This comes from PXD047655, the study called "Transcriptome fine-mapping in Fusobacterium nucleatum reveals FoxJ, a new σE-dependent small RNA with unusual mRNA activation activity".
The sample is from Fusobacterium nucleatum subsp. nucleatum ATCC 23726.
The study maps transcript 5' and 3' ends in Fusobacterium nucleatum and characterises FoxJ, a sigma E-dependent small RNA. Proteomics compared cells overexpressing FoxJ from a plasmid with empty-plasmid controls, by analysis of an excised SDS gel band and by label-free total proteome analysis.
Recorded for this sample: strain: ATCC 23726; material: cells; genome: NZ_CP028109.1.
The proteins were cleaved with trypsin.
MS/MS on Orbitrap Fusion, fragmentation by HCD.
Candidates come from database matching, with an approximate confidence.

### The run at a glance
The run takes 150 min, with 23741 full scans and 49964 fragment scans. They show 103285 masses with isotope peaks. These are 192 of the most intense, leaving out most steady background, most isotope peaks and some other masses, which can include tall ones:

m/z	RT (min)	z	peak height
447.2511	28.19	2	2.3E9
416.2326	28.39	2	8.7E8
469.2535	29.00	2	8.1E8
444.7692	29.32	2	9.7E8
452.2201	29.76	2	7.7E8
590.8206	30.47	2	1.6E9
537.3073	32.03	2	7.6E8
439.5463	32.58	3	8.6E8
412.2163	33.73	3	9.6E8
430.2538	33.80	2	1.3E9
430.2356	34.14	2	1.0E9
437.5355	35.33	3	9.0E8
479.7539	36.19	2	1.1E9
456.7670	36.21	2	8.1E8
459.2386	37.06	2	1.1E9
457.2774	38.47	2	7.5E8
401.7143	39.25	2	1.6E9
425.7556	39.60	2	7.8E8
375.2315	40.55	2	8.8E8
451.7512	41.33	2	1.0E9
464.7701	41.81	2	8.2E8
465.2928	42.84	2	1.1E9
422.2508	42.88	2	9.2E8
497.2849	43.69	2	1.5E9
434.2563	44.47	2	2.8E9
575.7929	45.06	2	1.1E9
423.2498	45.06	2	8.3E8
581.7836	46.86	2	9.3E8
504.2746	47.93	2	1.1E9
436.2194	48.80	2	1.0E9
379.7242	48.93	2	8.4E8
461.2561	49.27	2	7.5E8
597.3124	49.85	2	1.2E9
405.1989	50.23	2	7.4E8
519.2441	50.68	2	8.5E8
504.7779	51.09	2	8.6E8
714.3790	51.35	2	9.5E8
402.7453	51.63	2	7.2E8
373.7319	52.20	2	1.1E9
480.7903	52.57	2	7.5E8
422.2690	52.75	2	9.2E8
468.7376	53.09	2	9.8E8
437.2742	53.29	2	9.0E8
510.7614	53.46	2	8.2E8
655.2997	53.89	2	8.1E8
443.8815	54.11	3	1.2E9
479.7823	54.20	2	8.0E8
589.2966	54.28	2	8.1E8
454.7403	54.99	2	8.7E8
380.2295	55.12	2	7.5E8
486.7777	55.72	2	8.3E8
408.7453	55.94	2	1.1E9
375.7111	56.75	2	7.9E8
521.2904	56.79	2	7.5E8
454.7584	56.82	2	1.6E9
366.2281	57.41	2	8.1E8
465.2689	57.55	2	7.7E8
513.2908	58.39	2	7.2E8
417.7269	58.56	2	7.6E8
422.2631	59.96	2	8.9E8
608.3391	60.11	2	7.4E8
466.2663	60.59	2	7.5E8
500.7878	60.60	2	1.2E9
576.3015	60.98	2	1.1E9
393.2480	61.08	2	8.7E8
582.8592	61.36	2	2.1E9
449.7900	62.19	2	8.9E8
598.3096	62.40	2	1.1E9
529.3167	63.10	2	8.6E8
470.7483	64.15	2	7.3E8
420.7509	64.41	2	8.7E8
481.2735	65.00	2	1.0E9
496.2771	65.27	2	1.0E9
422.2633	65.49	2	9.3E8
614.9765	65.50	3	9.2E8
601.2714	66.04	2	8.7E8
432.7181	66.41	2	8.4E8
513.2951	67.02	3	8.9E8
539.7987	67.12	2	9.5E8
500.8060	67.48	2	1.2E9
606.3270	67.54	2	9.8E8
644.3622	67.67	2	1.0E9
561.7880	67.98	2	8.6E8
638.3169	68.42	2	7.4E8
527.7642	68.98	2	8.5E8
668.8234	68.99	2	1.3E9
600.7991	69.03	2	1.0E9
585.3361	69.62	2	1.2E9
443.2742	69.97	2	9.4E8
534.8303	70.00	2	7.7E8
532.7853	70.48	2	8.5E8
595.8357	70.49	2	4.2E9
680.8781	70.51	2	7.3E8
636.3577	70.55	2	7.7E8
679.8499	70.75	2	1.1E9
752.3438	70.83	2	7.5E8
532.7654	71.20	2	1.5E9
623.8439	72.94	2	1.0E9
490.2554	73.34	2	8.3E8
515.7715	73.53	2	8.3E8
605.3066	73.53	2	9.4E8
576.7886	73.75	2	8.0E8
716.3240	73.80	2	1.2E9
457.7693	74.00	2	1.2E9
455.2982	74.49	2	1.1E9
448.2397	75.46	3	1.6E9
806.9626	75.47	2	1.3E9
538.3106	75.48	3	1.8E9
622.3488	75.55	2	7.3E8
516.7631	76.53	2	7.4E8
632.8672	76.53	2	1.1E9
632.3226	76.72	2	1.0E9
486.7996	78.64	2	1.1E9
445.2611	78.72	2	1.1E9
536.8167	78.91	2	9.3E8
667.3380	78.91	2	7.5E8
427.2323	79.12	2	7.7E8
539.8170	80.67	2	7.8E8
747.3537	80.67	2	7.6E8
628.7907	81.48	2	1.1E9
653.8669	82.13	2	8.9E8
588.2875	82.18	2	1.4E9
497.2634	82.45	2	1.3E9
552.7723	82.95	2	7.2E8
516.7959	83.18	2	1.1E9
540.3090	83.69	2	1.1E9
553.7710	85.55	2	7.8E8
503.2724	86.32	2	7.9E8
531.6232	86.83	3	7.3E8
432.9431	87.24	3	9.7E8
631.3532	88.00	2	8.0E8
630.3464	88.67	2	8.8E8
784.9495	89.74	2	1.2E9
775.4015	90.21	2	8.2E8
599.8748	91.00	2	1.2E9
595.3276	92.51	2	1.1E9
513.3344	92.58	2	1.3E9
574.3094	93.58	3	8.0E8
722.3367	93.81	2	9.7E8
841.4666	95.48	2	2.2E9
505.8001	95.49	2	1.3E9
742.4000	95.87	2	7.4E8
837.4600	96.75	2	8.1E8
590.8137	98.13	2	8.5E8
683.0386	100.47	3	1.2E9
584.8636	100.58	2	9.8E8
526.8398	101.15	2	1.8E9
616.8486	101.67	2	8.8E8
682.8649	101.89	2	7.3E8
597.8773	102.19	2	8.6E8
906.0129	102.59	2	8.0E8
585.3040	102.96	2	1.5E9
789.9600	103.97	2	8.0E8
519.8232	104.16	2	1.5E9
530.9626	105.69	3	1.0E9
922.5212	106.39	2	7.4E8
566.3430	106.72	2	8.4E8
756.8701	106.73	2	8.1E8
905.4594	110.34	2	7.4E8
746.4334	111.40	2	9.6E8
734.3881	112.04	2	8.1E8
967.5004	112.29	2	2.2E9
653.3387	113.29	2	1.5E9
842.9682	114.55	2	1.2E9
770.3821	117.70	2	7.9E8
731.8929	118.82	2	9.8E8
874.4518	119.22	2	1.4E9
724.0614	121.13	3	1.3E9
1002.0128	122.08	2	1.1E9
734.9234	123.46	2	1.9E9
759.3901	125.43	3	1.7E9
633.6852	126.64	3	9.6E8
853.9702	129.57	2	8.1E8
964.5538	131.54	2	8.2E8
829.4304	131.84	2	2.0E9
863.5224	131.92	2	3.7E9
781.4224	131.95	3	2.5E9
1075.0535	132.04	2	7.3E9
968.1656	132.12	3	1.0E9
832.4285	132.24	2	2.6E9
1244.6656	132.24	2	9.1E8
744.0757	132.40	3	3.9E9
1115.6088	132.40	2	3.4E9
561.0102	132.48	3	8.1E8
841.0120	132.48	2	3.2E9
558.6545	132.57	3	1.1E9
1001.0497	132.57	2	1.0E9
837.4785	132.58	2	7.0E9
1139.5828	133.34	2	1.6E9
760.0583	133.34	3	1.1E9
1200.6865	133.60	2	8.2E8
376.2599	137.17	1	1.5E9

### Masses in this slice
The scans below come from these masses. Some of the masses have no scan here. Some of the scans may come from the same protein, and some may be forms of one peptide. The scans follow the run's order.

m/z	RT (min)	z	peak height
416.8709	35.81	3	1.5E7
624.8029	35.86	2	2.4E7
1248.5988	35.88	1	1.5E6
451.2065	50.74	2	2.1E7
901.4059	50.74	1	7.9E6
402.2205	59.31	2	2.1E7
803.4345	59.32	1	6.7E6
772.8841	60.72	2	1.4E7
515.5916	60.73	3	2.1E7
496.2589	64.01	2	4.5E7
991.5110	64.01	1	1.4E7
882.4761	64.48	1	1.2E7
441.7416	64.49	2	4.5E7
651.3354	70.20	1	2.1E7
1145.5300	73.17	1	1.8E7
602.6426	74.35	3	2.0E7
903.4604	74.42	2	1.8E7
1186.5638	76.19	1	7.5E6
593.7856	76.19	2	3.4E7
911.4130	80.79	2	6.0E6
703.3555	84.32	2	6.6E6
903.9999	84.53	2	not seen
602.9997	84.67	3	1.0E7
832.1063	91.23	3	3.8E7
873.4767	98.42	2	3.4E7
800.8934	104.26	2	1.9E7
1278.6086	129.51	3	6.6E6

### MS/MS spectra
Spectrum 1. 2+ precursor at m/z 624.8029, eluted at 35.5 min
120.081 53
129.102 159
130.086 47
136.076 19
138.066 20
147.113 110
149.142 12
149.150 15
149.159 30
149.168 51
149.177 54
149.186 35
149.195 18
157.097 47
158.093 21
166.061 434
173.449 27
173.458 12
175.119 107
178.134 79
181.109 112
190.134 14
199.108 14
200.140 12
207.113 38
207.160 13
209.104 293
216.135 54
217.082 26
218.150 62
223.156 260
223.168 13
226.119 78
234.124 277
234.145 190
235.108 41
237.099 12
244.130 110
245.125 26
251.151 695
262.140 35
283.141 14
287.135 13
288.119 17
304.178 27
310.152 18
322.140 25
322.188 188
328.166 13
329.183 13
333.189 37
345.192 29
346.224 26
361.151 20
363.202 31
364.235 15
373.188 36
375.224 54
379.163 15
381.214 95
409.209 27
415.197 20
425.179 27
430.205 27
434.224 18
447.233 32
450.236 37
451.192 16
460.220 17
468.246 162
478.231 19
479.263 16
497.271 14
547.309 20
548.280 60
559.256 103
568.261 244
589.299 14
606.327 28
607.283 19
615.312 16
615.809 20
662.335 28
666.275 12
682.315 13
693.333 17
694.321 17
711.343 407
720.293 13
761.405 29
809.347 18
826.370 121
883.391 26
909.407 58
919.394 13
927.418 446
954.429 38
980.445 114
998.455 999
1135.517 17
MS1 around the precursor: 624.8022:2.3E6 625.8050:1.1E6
Match: IHATDYTNASR
Chance of being right: 0.99
Source protein: Glycerol kinase (glpK, Q8RHZ9)
Ion assignments: 136.076 is Y immonium, 158.093 is y1-NH3, 175.119 is y1, 181.109 is HA-CO internal, 209.104 is HA internal, 217.082 is TD internal, 223.156 is a2, 245.125 is y2-NH3, 251.151 is b2, 287.135 is TNA internal, 288.119 is ATD internal, 304.178 is b3-H2O, 310.152 is HAT internal, 322.188 is b3, 333.189 is y3, 361.151 is YTN-H2O internal, 379.163 is YTN internal, 425.179 is HATD internal, 430.205 is y4-NH3, 447.233 is y4, 548.280 is y5, 559.256 is y10-H2O^2, 568.261 is y10^2, 693.333 is y6-H2O, 694.321 is y6-NH3, 711.343 is y6, 809.347 is y7-NH3, 826.370 is y7, 909.407 is y8-H2O, 927.418 is y8, 980.445 is y9-H2O, 998.455 is y9, 1135.517 is y10

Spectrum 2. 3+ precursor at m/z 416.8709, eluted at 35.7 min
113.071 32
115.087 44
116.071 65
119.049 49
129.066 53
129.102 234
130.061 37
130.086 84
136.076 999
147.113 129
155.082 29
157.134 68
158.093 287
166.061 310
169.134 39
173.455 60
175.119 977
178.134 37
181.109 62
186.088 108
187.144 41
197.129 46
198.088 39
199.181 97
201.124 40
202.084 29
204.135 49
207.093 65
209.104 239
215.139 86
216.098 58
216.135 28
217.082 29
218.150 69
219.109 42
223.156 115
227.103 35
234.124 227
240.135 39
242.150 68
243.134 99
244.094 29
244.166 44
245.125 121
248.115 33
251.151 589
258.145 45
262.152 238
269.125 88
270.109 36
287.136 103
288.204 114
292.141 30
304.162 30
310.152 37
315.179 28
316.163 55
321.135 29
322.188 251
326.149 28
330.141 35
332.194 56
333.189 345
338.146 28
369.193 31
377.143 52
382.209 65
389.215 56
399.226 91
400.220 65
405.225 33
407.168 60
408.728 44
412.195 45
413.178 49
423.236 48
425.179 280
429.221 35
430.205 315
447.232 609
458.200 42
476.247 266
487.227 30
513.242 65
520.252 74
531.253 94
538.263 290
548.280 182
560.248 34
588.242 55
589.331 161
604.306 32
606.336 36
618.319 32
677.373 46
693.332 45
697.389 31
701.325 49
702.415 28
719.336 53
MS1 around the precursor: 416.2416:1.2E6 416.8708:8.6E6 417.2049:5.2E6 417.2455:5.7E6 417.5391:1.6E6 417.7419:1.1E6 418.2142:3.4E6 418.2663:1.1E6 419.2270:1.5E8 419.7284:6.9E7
The same neutral mass as scan 1, in a different charge state and at about the same time. Shared peaks include that scan's b2, b3, y1, y3, y4 and y5.
Match: IHATDYTNASR
Chance of being right: 0.99
Source protein: Glycerol kinase (glpK, Q8RHZ9)
Ion assignments: 136.076 is Y immonium, 158.093 is y1-NH3, 175.119 is y1, 181.109 is HA-CO internal, 186.088 is NA internal, 198.088 is TN-H2O internal, 209.104 is HA internal, 216.098 is TN internal, 217.082 is TD internal, 223.156 is a2, 245.125 is y2-NH3, 251.151 is b2, 262.152 is y2, 269.125 is TNA-H2O internal, 287.136 is TNA internal, 292.141 is HAT-H2O internal, 310.152 is HAT internal, 315.179 is y3-H2O, 316.163 is y3-NH3, 322.188 is b3, 333.189 is y3, 405.225 is b4-H2O, 423.236 is b4, 425.179 is HATD internal, 429.221 is y4-H2O, 430.205 is y4-NH3, 447.232 is y4, 520.252 is b5-H2O, 531.253 is y5-NH3, 538.263 is b5, 548.280 is y5, 693.332 is y6-H2O, 701.325 is b6

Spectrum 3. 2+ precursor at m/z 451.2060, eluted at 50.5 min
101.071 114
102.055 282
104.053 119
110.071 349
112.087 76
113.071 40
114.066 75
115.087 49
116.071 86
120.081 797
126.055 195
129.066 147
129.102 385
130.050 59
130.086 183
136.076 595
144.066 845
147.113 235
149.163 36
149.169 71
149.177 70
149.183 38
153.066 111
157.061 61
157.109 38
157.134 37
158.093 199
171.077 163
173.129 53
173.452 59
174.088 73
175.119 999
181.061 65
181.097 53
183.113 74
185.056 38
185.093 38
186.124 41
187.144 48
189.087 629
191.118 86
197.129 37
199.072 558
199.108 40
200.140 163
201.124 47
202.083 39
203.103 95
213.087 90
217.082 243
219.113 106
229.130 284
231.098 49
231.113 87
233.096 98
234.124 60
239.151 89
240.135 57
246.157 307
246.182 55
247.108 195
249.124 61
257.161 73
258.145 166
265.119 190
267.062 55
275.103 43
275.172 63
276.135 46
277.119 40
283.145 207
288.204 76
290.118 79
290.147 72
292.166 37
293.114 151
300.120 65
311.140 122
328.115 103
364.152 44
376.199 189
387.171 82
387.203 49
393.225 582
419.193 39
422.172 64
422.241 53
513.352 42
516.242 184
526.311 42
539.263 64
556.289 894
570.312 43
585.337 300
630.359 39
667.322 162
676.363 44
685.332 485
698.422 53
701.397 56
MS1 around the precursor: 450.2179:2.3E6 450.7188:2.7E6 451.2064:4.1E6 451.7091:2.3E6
Match: DTEYFAR
Chance of being right: 0.99
Source protein: Glycerol kinase (glpK, Q8RHZ9)
Ion assignments: 102.055 is E immonium, 112.087 is R-NH3 immonium, 120.081 is F immonium, 136.076 is Y immonium, 157.109 is y1-H2O, 158.093 is y1-NH3, 175.119 is y1, 189.087 is a2, 191.118 is FA-CO internal, 199.072 is b2-H2O, 203.103 is TE-CO internal, 213.087 is TE-H2O internal, 217.082 is b2, 219.113 is FA internal, 229.130 is y2-NH3, 231.098 is TE internal, 246.157 is y2, 265.119 is EY-CO internal, 275.103 is EY-H2O internal, 283.145 is YF-CO internal, 293.114 is EY internal, 311.140 is YF internal, 328.115 is b3-H2O, 376.199 is y3-NH3, 393.225 is y3, 539.263 is y4-NH3, 556.289 is y4, 667.322 is y5-H2O, 685.332 is y5

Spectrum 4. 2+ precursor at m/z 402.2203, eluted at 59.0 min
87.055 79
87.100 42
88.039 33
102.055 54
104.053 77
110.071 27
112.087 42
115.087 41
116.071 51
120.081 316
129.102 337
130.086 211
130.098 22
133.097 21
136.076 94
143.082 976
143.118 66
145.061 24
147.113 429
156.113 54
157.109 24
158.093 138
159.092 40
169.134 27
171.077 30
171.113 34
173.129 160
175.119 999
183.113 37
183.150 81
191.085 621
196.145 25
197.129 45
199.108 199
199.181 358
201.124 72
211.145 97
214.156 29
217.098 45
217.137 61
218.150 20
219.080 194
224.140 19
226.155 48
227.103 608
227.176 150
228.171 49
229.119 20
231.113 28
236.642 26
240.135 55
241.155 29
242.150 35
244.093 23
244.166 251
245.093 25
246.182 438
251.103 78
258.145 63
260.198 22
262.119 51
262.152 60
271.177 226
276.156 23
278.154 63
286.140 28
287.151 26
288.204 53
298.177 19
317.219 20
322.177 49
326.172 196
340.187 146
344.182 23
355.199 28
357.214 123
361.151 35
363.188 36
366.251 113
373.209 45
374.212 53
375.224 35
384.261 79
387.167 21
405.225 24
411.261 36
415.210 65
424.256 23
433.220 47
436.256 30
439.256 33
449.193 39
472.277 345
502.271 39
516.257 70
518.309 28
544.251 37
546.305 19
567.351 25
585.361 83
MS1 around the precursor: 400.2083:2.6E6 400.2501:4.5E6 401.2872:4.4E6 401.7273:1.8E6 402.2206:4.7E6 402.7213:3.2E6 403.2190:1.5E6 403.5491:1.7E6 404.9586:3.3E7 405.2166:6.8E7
Match: SMLPEVK
Chance of being right: 0.98
Source protein: Glycerol kinase (glpK, Q8RHZ9)
Ion assignments: 102.055 is E immonium, 104.053 is M immonium, 129.102 is y1-H2O, 130.086 is y1-NH3, 147.113 is y1, 191.085 is a2, 219.080 is b2, 228.171 is y2-H2O, 236.642 is y4^2, 246.182 is y2, 322.177 is LPE-H2O internal, 326.172 is PEV internal, 340.187 is LPE internal, 357.214 is y3-H2O, 375.224 is y3, 439.256 is LPEV internal, 472.277 is y4, 567.351 is y5-H2O, 585.361 is y5

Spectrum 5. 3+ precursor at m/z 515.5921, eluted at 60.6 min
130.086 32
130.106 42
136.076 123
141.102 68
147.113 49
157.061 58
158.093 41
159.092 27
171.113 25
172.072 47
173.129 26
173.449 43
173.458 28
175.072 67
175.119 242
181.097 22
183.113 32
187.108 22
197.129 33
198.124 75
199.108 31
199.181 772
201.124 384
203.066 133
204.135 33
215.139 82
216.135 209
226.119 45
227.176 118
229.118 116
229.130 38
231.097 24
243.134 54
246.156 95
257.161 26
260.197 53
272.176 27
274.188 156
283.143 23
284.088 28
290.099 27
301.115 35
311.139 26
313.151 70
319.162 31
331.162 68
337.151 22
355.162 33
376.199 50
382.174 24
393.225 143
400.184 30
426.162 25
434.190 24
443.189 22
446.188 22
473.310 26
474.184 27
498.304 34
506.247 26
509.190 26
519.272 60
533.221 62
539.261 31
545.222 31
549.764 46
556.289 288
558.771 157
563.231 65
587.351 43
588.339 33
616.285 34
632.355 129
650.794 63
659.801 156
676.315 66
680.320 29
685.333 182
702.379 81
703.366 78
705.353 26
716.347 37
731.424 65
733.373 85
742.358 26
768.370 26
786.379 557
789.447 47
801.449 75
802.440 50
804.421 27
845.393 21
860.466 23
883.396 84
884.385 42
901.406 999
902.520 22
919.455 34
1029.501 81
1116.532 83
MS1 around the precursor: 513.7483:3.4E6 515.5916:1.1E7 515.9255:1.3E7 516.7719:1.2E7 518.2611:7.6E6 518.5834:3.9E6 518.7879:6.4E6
Compared with scan 3, this peptide measures about 643.36 Da heavier. Recurring here: scan 3's y1, y2, y3, y4 and y5.
Match: LISDSKDTEYFAR
Chance of being right: 0.99
Source protein: Glycerol kinase (glpK, Q8RHZ9)
Ion assignments: 136.076 is Y immonium, 158.093 is y1-NH3, 173.129 is IS-CO internal, 175.072 is SD-CO internal, 175.119 is y1, 183.113 is IS-H2O internal, 198.124 is SK-H2O internal, 199.181 is a2, 201.124 is IS internal, 203.066 is SD internal, 216.135 is SK internal, 227.176 is b2, 229.130 is y2-NH3, 231.097 is TE internal, 246.156 is y2, 283.143 is YF-CO internal, 290.099 is SDS internal, 311.139 is YF internal, 313.151 is DSK-H2O internal, 331.162 is DSK internal, 376.199 is y3-NH3, 382.174 is YFA internal, 393.225 is y3, 446.188 is DSKD internal, 506.247 is y8-H2O^2, 509.190 is DTEY internal, 539.261 is y4-NH3, 549.764 is y9-H2O^2, 556.289 is y4, 558.771 is y9^2, 616.285 is y10^2, 650.794 is y11-H2O^2, 659.801 is y11^2, 685.333 is y5, 716.347 is y12^2, 742.358 is b7-NH3, 768.370 is y6-H2O, 786.379 is y6, 883.396 is y7-H2O, 884.385 is y7-NH3, 901.406 is y7, 1029.501 is y8, 1116.532 is y9
Likely interfering peptide: DLVDNGGVIK [z=2] - 147.113 is y1, 229.118 is b2, 260.197 is y2, 473.310 is y5, 587.351 is y6, 702.379 is y7, 801.449 is y8

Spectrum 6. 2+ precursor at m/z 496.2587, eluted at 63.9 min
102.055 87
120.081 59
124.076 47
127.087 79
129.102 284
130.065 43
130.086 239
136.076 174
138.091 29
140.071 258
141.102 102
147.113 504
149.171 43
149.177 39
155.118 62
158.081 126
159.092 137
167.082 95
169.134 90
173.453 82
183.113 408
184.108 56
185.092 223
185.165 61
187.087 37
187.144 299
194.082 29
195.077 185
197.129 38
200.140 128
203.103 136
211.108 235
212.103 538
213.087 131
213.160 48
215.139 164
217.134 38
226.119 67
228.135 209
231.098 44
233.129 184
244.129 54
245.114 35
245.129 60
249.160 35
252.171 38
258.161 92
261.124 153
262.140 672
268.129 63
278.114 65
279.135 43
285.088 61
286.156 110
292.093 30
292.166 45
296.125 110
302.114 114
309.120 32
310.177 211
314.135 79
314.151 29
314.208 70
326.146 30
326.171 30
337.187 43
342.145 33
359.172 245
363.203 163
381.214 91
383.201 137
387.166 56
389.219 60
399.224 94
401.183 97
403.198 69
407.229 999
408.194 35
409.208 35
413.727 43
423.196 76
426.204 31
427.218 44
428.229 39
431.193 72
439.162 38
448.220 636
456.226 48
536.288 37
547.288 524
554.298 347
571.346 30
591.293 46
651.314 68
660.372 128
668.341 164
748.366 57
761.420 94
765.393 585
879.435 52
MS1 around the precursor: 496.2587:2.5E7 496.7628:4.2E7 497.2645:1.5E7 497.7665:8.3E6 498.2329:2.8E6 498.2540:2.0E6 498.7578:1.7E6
Match: ETTIVWDK
Chance of being right: 0.99
Source protein: Glycerol kinase (glpK, Q8RHZ9)
Ion assignments: 102.055 is a1, 129.102 is y1-H2O, 130.086 is y1-NH3, 147.113 is y1, 159.092 is W immonium, 203.103 is a2, 213.087 is b2-H2O, 231.098 is b2, 244.129 is y2-H2O, 245.114 is y2-NH3, 262.140 is y2, 314.135 is b3-H2O, 314.208 is TIV internal, 381.214 is y6^2, 401.183 is VWD internal, 427.218 is b4-H2O, 431.193 is y3-NH3, 448.220 is y3, 547.288 is y4, 660.372 is y5, 761.420 is y6

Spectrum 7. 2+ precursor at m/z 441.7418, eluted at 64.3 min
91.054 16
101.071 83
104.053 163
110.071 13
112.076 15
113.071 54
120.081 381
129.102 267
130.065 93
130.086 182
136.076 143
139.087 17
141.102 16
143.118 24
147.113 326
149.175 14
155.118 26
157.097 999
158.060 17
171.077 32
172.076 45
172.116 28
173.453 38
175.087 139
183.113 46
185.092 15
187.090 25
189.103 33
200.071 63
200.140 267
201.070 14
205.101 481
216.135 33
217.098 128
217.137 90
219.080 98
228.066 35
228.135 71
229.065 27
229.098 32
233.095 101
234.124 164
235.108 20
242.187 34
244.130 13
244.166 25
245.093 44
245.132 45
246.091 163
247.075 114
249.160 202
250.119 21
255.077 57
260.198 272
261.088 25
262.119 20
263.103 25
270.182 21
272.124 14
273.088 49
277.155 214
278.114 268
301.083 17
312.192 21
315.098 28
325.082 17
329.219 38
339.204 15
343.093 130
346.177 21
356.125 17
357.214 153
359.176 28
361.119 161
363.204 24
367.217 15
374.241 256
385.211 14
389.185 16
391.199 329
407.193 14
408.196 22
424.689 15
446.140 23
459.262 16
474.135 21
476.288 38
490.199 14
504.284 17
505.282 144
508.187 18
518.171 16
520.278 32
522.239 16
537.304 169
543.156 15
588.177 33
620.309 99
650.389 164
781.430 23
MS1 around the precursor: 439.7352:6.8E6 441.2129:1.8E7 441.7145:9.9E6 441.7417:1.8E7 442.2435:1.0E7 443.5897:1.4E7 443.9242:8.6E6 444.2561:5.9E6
Match: TMLYNIK
Chance of being right: 0.99
Source protein: Glycerol kinase (glpK, Q8RHZ9)
Ion assignments: 104.053 is M immonium, 129.102 is y1-H2O, 130.086 is y1-NH3, 136.076 is Y immonium, 147.113 is y1, 205.101 is a2, 233.095 is b2, 242.187 is y2-H2O, 260.198 is y2, 346.177 is b3, 357.214 is y3-NH3, 374.241 is y3, 391.199 is LYN internal, 408.196 is MLY internal, 504.284 is LYNI internal, 520.278 is y4-NH3, 522.239 is MLYN internal, 537.304 is y4, 650.389 is y5, 781.430 is y6

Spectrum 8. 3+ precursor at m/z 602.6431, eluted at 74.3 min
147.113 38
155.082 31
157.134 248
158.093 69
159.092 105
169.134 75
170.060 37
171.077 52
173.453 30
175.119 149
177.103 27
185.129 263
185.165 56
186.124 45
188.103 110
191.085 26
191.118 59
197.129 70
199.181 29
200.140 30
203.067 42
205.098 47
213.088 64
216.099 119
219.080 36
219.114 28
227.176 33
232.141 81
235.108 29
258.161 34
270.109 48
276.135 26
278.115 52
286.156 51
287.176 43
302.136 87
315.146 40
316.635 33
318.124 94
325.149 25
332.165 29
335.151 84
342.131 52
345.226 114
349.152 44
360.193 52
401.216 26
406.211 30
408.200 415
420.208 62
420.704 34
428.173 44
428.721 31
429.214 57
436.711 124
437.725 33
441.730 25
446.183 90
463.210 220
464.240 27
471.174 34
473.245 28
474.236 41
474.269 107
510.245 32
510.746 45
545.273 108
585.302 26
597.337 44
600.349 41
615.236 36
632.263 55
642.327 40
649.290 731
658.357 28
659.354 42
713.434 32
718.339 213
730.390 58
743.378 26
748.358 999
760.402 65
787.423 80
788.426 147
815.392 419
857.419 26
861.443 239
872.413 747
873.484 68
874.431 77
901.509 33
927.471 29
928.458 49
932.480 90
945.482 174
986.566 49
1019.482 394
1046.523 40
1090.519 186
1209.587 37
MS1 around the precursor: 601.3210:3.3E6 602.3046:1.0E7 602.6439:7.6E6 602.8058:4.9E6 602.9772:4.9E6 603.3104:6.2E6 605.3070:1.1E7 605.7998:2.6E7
Match: NTGKPVYNAIVWQC[+57.0215]R
Chance of being right: 0.99
Source protein: Glycerol kinase (glpK, Q8RHZ9)
Ion assignments: 157.134 is AI-CO internal, 158.093 is y1-NH3, 159.092 is W immonium, 169.134 is PV-CO internal, 175.119 is y1, 185.129 is AI internal, 186.124 is GK internal, 188.103 is a2, 197.129 is PV internal, 216.099 is b2, 258.161 is VW-CO internal, 278.115 is YN internal, 286.156 is VW internal, 315.146 is WQ internal, 316.635 is y4-NH3^2, 318.124 is y2-NH3, 325.149 is y4^2, 335.151 is y2, 349.152 is YNA internal, 360.193 is PVY internal, 401.216 is b4, 428.721 is b8-H2O^2, 429.214 is b8-NH3^2, 437.725 is b8^2, 446.183 is y3-NH3, 463.210 is y3, 464.240 is b9-H2O^2, 473.245 is b9^2, 474.236 is PVYN internal, 545.273 is PVYNA internal, 597.337 is b6, 632.263 is y4-NH3, 649.290 is y4, 658.357 is PVYNAI internal, 743.378 is b7-NH3, 748.358 is y5, 760.402 is b7, 857.419 is b8-NH3, 861.443 is y6, 927.471 is b9-H2O, 928.458 is b9-NH3, 932.480 is y7, 945.482 is b9, 1046.523 is y8, 1209.587 is y9

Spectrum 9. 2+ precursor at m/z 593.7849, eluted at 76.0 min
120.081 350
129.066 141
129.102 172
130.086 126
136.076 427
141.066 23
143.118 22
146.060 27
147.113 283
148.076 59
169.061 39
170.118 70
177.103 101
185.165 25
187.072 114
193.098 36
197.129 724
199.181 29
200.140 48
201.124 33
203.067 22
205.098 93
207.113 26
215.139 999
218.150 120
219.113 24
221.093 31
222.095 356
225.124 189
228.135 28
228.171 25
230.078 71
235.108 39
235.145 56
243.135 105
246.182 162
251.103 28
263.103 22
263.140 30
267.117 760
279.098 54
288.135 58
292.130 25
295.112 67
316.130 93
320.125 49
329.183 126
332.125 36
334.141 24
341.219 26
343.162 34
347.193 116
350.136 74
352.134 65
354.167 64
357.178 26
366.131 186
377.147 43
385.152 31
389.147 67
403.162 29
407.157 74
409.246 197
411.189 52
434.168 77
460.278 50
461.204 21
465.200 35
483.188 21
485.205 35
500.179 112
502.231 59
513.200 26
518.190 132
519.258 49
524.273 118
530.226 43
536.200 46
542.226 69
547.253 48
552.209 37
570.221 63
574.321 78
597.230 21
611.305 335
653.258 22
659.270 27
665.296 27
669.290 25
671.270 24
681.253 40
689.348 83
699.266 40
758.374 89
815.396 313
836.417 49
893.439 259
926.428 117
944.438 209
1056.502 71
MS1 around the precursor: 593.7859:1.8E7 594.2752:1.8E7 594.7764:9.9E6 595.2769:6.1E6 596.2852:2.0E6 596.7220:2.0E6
Match: EIEGFSDYVK
Chance of being right: 0.99
Source protein: Glycerol kinase (glpK, Q8RHZ9)
Ion assignments: 120.081 is F immonium, 129.102 is y1-H2O, 130.086 is y1-NH3, 136.076 is Y immonium, 147.113 is y1, 215.139 is a2, 225.124 is b2-H2O, 228.171 is y2-H2O, 243.135 is b2, 246.182 is y2, 292.130 is GFS internal, 316.130 is EGF-H2O internal, 332.125 is FSD-H2O internal, 334.141 is EGF internal, 350.136 is FSD internal, 354.167 is b3-H2O, 366.131 is SDY internal, 407.157 is GFSD internal, 409.246 is y3, 411.189 is b4-H2O, 465.200 is SDYV internal, 513.200 is FSDY internal, 524.273 is y4, 611.305 is y5, 758.374 is y6, 815.396 is y7, 926.428 is y8-H2O, 944.438 is y8
Likely interfering peptide: MYGFDNIEAK [z=2] - 218.150 is y2, 295.112 is b2, 347.193 is y3, 352.134 is b3, 460.278 is y4, 574.321 is y5, 689.348 is y6, 836.417 is y7, 893.439 is y8, 1056.502 is y9

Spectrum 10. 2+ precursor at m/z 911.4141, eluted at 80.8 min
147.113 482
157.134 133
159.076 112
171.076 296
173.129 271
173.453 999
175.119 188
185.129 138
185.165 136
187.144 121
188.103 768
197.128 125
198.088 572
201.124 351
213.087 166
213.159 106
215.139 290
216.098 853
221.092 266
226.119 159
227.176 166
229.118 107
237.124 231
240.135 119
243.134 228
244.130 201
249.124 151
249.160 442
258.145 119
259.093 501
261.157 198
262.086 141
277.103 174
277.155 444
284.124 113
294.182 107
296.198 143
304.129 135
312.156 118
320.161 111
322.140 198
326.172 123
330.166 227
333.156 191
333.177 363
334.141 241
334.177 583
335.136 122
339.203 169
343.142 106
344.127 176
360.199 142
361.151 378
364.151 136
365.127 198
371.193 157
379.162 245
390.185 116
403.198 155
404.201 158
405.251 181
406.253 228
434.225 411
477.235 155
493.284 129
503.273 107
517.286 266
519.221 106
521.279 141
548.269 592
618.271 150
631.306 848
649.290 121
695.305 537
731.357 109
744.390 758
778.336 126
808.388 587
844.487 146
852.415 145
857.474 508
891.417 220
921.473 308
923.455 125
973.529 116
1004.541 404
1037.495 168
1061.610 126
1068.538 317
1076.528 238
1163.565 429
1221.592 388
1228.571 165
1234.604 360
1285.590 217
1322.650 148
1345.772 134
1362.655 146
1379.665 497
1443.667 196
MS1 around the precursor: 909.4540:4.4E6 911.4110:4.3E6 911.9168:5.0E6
Match: NTYGTGC[+57.0215]FLLM[+15.9949]NTGEK
Chance of being right: 0.99
Source protein: Glycerol kinase (glpK, Q8RHZ9)
Ion assignments: 147.113 is y1, 188.103 is a2, 198.088 is b2-H2O, 216.098 is b2, 258.145 is y2-H2O, 304.129 is TYG-H2O internal, 322.140 is TYG internal, 333.177 is y3, 361.151 is b3-H2O, 365.127 is GC[+57.0215]F internal, 379.162 is b3, 434.225 is y4, 519.221 is b5-H2O, 521.279 is FLLM[+15.9949] internal, 548.269 is y5, 631.306 is y6-CH4SO, 695.305 is y6, 744.390 is y7-CH4SO, 808.388 is y7, 857.474 is y8-CH4SO, 921.473 is y8, 1004.541 is y9-CH4SO, 1068.538 is y9, 1221.592 is y11-CH4SO, 1228.571 is y10, 1285.590 is y11, 1322.650 is y12-CH4SO, 1379.665 is y13-CH4SO, 1443.667 is y13

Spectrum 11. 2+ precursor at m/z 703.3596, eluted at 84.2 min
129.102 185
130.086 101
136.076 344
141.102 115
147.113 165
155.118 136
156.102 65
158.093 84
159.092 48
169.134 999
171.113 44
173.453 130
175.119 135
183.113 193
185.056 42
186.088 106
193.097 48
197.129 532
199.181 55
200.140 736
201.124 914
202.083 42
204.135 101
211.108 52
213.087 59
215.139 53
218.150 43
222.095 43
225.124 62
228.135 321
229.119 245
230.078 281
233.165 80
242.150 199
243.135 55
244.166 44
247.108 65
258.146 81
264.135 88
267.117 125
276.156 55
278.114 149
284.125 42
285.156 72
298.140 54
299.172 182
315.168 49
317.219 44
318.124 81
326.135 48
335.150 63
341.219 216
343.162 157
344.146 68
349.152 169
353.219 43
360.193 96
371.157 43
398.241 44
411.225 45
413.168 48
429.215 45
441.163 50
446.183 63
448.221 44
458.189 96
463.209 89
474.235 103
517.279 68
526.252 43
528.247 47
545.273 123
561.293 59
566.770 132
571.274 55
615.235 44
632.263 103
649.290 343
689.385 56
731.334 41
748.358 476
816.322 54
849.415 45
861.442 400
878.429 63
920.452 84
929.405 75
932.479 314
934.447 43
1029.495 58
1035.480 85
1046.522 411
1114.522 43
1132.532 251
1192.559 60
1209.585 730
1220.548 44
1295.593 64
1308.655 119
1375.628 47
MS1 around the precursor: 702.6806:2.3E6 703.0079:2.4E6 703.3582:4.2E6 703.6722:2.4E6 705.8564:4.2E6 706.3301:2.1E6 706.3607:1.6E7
Against scan 8, this peptide measures about 400.20 Da lighter. Recurring here: scan 8's y2, y3, y4, y5, y6, y7, y8 and y9. Shifted by that mass: scan 8's b6 to 197.129 (b2 here), b7 to 360.193 (b3 here), b9 to 545.273 (b5 here).
Match: PVYNAIVWQC[+57.0215]R
Chance of being right: 0.99
Source protein: Glycerol kinase (glpK, Q8RHZ9)
Ion assignments: 136.076 is Y immonium, 158.093 is y1-NH3, 159.092 is W immonium, 169.134 is a2, 175.119 is y1, 186.088 is NA internal, 197.129 is b2, 278.114 is YN internal, 299.172 is NAI internal, 318.124 is y2-NH3, 335.150 is y2, 349.152 is YNA internal, 360.193 is b3, 398.241 is NAIV internal, 446.183 is y3-NH3, 448.221 is VYNA internal, 463.209 is y3, 474.235 is b4, 517.279 is a5, 528.247 is b5-NH3, 545.273 is b5, 632.263 is y4-NH3, 649.290 is y4, 731.334 is y5-NH3, 748.358 is y5, 861.442 is y6, 932.479 is y7, 1029.495 is y8-NH3, 1046.522 is y8, 1192.559 is y9-NH3, 1209.585 is y9, 1308.655 is y10

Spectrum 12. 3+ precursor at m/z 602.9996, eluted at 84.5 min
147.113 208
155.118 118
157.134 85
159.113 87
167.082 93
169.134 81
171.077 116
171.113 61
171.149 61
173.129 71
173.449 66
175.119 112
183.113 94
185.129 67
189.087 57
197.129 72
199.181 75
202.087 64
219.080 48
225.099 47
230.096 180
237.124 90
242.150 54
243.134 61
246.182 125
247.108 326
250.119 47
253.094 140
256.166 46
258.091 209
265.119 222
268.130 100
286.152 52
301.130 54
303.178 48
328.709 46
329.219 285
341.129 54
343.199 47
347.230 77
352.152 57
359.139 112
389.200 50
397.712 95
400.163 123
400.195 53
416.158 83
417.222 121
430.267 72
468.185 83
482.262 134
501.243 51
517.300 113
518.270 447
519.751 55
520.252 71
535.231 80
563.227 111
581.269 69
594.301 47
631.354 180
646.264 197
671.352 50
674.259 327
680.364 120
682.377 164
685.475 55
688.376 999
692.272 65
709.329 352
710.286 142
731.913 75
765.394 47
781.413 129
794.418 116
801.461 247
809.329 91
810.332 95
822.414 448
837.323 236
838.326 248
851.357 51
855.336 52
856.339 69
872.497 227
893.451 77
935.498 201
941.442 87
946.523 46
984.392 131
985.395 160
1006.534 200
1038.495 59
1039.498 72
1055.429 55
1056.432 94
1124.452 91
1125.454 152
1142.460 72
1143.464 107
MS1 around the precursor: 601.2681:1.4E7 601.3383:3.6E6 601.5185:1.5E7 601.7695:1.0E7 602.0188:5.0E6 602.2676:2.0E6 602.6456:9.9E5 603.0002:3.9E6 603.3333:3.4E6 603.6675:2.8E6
Match: AGISQHDIIALGITNQR
Chance of being right: 0.99
Source protein: Glycerol kinase (glpK, Q8RHZ9)
Ion assignments: 175.119 is y1, 242.150 is b3, 286.152 is y2-NH3, 303.178 is y2, 400.195 is y3-NH3, 417.222 is y3, 468.185 is SQHD internal, 501.243 is y4-NH3, 518.270 is y4, 594.301 is b6, 631.354 is y5, 671.352 is y6-NH3, 688.376 is y6, 709.329 is b7, 794.418 is a8, 801.461 is y7, 822.414 is b8, 872.497 is y8, 935.498 is b9, 1006.534 is b10

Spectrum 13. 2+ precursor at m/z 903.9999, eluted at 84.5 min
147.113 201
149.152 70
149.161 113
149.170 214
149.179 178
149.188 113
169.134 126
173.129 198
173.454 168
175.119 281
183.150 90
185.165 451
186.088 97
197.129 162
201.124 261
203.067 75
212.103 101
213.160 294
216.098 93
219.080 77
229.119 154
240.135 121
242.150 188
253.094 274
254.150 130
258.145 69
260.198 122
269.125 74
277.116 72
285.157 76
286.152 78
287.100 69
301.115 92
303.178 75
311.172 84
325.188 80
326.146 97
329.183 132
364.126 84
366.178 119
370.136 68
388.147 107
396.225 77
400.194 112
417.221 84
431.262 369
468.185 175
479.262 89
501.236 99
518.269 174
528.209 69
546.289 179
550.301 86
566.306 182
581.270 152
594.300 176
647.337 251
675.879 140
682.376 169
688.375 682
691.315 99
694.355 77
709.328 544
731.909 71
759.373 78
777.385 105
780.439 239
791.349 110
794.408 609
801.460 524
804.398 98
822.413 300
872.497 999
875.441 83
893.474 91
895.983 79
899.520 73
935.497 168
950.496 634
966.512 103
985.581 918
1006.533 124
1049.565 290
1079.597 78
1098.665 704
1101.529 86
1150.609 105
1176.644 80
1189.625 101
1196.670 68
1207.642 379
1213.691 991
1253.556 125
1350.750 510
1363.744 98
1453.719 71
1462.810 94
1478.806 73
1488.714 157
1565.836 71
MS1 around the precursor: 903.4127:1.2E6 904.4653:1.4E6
The same neutral mass as scan 12, in a different charge state and at about the same time. Shared peaks include that scan's b10, y1, y2, y3, y4, y6, y7 and y8.
Match: AGISQHDIIALGITNQR
Chance of being right: 0.99
Source protein: Glycerol kinase (glpK, Q8RHZ9)
Ion assignments: 173.129 is IS-CO internal, 175.119 is y1, 201.124 is IS internal, 216.098 is SQ internal, 229.119 is DI internal, 240.135 is GIS-H2O internal, 242.150 is b3, 253.094 is HD internal, 258.145 is GIS internal, 286.152 is y2-NH3, 303.178 is y2, 311.172 is b4-H2O, 329.183 is b4, 366.178 is HDI internal, 400.194 is y3-NH3, 417.221 is y3, 468.185 is SQHD internal, 479.262 is HDII internal, 518.269 is y4, 566.306 is a6, 594.300 is b6, 675.879 is y12^2, 688.375 is y6, 691.315 is b7-H2O, 709.328 is b7, 801.460 is y7, 804.398 is b8-H2O, 822.413 is b8, 872.497 is y8, 935.497 is b9, 985.581 is y9, 1006.533 is b10, 1098.665 is y10, 1176.644 is b12, 1196.670 is y11-NH3, 1213.691 is y11, 1350.750 is y12, 1478.806 is y13, 1565.836 is y14

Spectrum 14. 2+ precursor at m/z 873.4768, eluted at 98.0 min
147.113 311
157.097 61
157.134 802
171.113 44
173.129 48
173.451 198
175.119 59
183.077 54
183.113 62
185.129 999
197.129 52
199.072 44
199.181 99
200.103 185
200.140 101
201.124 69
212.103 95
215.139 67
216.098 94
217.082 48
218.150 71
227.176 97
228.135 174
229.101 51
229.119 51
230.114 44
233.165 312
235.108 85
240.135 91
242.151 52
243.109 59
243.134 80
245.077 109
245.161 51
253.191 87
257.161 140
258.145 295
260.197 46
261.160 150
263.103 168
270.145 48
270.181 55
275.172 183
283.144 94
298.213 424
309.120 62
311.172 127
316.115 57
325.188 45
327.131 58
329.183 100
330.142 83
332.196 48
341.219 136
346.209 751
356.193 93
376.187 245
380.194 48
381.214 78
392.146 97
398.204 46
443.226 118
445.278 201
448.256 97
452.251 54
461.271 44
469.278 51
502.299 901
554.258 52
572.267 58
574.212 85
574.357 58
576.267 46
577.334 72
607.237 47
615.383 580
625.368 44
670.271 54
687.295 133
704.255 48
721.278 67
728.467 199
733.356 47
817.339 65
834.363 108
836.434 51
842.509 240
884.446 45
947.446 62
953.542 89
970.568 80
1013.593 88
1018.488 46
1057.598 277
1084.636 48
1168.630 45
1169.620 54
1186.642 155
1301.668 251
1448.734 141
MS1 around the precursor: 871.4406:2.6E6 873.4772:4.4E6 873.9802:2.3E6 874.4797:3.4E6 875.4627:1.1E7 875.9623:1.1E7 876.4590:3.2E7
Match: AILFDESQNIIGVAQK
Chance of being right: 0.99
Source protein: Glycerol kinase (glpK, Q8RHZ9)
Ion assignments: 147.113 is y1, 157.097 is GV internal, 157.134 is a2, 171.113 is IG internal, 185.129 is b2, 199.072 is ES-H2O internal, 199.181 is IL-CO internal, 200.103 is AQ internal, 200.140 is NI-CO internal, 216.098 is SQ internal, 217.082 is ES internal, 227.176 is IL internal, 228.135 is NI internal, 233.165 is LF-CO internal, 235.108 is FD-CO internal, 243.109 is QN internal, 245.077 is DE internal, 257.161 is y2-H2O, 258.145 is y2-NH3, 261.160 is LF internal, 263.103 is FD internal, 270.181 is IGV internal, 275.172 is y2, 298.213 is b3, 329.183 is y3-NH3, 330.142 is SQN internal, 341.219 is NII internal, 346.209 is y3, 356.193 is QNI internal, 376.187 is LFD internal, 392.146 is FDE internal, 443.226 is SQNI internal, 445.278 is b4, 469.278 is QNII internal, 502.299 is y5, 615.383 is y6, 728.467 is y7, 842.509 is y8, 953.542 is y9-NH3, 970.568 is y9, 1018.488 is b9, 1057.598 is y10, 1168.630 is y11-H2O, 1169.620 is y11-NH3, 1186.642 is y11, 1301.668 is b12, 1448.734 is y13

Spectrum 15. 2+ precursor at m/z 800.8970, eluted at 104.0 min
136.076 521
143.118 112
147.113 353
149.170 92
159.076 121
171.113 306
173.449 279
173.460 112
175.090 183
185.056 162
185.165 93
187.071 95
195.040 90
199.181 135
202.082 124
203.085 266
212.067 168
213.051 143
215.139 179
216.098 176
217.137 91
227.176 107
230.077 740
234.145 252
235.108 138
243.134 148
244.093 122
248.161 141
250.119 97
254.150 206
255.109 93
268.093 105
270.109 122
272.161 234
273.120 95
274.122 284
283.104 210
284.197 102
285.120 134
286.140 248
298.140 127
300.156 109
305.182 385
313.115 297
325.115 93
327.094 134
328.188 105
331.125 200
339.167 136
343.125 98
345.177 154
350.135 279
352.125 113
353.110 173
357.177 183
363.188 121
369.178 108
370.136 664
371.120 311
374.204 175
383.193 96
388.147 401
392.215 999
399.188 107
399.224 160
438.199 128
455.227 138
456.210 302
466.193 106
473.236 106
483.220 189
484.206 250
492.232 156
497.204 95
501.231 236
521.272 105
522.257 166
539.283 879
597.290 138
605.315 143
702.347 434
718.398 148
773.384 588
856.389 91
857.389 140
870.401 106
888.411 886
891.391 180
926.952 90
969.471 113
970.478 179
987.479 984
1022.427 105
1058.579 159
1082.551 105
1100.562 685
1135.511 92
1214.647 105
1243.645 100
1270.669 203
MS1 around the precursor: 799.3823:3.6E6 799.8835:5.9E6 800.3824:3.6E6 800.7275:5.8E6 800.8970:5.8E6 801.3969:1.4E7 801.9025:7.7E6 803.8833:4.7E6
Match: DNTGLLVDAYFSGTK
Chance of being right: 0.99
Source protein: Glycerol kinase (glpK, Q8RHZ9)
Ion assignments: 136.076 is Y immonium, 143.118 is GL-CO internal, 147.113 is y1, 159.076 is TG internal, 171.113 is GL internal, 187.071 is DA internal, 199.181 is LL-CO internal, 202.082 is a2, 212.067 is b2-H2O, 213.051 is b2-NH3, 216.098 is NT internal, 227.176 is LL internal, 230.077 is b2, 235.108 is AY internal, 248.161 is y2, 254.150 is TGL-H2O internal, 255.109 is NTG-H2O internal, 272.161 is TGL internal, 273.120 is NTG internal, 284.197 is GLL internal, 286.140 is VDA internal, 305.182 is y3, 313.115 is b3-H2O, 328.188 is LVD internal, 331.125 is b3, 350.135 is DAY internal, 370.136 is b4-H2O, 371.120 is b4-NH3, 374.204 is y4-H2O, 388.147 is b4, 392.215 is y4, 399.224 is LVDA internal, 473.236 is a5, 483.220 is b5-H2O, 484.206 is b5-NH3, 497.204 is DAYF internal, 501.231 is b5, 521.272 is y5-H2O, 522.257 is y5-NH3, 539.283 is y5, 597.290 is b6-NH3, 702.347 is y6, 773.384 is y7, 870.401 is y8-H2O, 888.411 is y8, 969.471 is y9-H2O, 987.479 is y9, 1082.551 is y10-H2O, 1100.562 is y10, 1270.669 is y12

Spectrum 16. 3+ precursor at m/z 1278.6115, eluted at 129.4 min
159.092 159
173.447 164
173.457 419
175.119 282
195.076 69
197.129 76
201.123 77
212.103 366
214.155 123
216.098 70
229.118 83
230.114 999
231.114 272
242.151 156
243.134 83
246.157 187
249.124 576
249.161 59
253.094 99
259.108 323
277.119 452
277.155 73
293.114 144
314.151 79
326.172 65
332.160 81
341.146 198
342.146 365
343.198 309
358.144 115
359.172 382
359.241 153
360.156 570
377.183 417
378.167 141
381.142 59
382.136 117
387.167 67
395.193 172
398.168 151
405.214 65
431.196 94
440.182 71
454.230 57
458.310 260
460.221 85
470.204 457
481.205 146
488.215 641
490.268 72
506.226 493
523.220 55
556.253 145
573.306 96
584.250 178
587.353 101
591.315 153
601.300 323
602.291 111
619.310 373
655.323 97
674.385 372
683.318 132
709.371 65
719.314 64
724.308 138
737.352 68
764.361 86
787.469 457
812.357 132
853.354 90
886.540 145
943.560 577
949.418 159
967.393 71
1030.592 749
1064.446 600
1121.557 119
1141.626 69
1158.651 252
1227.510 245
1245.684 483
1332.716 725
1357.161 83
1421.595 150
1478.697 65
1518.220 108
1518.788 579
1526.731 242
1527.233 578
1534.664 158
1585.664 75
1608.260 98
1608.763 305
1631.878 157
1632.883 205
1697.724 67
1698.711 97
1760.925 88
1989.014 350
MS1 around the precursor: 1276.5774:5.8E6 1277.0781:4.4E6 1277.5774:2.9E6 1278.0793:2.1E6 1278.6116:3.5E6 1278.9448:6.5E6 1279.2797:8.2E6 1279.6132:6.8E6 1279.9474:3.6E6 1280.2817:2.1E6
Match: EFTQIYPNEGWVEHDPMEIWSSQSGVLSEVIAR
Chance of being right: 0.99
Source protein: Glycerol kinase (glpK, Q8RHZ9)
Ion assignments: 159.092 is W immonium, 175.119 is y1, 201.123 is LS internal, 212.103 is PN internal, 214.155 is QI-CO internal, 216.098 is SQ internal, 229.118 is VE internal, 230.114 is TQ internal, 242.151 is QI internal, 243.134 is EI internal, 246.157 is y2, 249.124 is a2, 249.161 is IY-CO internal, 253.094 is HD internal, 259.108 is b2-H2O, 277.119 is b2, 277.155 is IY internal, 341.146 is PNE internal, 343.198 is TQI internal, 358.144 is PME internal, 359.172 is FTQ-H2O internal, 359.241 is y3, 360.156 is b3-H2O, 377.183 is FTQ internal, 378.167 is b3, 382.136 is EHD internal, 398.168 is PNEG internal, 405.214 is QIY internal, 458.310 is y4, 481.205 is VEHD internal, 488.215 is b4-H2O, 490.268 is FTQI internal, 506.226 is b4, 584.250 is PNEGW internal, 587.353 is y5, 591.315 is a5, 601.300 is b5-H2O, 619.310 is b5, 674.385 is y6, 683.318 is PNEGWV internal, 764.361 is b6-H2O, 787.469 is y7, 886.540 is y8, 943.560 is y9, 1030.592 is y10, 1141.626 is y11-NH3, 1158.651 is y11, 1245.684 is y12, 1332.716 is y13, 1518.220 is y27-NH3^2, 1518.788 is y14, 1526.731 is y27^2, 1527.233 is y27^2 iso1, 1608.260 is y28^2, 1608.763 is y28^2 iso1, 1631.878 is y15, 1632.883 is y15 iso1, 1760.925 is y16, 1989.014 is y18

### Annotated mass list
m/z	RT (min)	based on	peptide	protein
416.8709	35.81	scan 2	IHATDYTNASR	glpK
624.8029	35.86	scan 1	IHATDYTNASR	glpK
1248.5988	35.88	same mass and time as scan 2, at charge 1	IHATDYTNASR	glpK
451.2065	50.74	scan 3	DTEYFAR	glpK
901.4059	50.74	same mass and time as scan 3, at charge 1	DTEYFAR	glpK
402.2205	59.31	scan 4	SMLPEVK	glpK
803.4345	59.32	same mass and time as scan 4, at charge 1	SMLPEVK	glpK
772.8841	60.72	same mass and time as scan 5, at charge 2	LISDSKDTEYFAR	glpK
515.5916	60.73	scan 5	LISDSKDTEYFAR	glpK
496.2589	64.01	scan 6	ETTIVWDK	glpK
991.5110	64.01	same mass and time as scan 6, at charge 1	ETTIVWDK	glpK
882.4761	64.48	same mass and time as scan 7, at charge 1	TMLYNIK	glpK
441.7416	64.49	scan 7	TMLYNIK	glpK
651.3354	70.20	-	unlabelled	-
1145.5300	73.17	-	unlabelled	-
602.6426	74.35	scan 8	NTGKPVYNAIVWQC[+57.0215]R	glpK
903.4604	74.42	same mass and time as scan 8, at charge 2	NTGKPVYNAIVWQC[+57.0215]R	glpK
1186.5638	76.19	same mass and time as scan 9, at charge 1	EIEGFSDYVK	glpK
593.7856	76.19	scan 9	EIEGFSDYVK	glpK
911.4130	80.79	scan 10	NTYGTGC[+57.0215]FLLM[+15.9949]NTGEK	glpK
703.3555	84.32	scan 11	PVYNAIVWQC[+57.0215]R	glpK
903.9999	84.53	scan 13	AGISQHDIIALGITNQR	glpK
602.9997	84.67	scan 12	AGISQHDIIALGITNQR	glpK
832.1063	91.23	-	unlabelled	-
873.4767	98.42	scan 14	AILFDESQNIIGVAQK	glpK
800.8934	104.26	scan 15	DNTGLLVDAYFSGTK	glpK
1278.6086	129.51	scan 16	EFTQIYPNEGWVEHDPMEIWSSQSGVLSEVIAR	glpK

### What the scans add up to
- Scans 1, 2, 3, 4, 5, 6, 7, 8, 9, 10, 11, 12, 13, 14, 15 and 16: 14 peptides of Glycerol kinase (glpK, Q8RHZ9). These scans cover residues 16-104, 115-139, 177-194, 211-217, 262-277 and 321-333 of its 497 residues.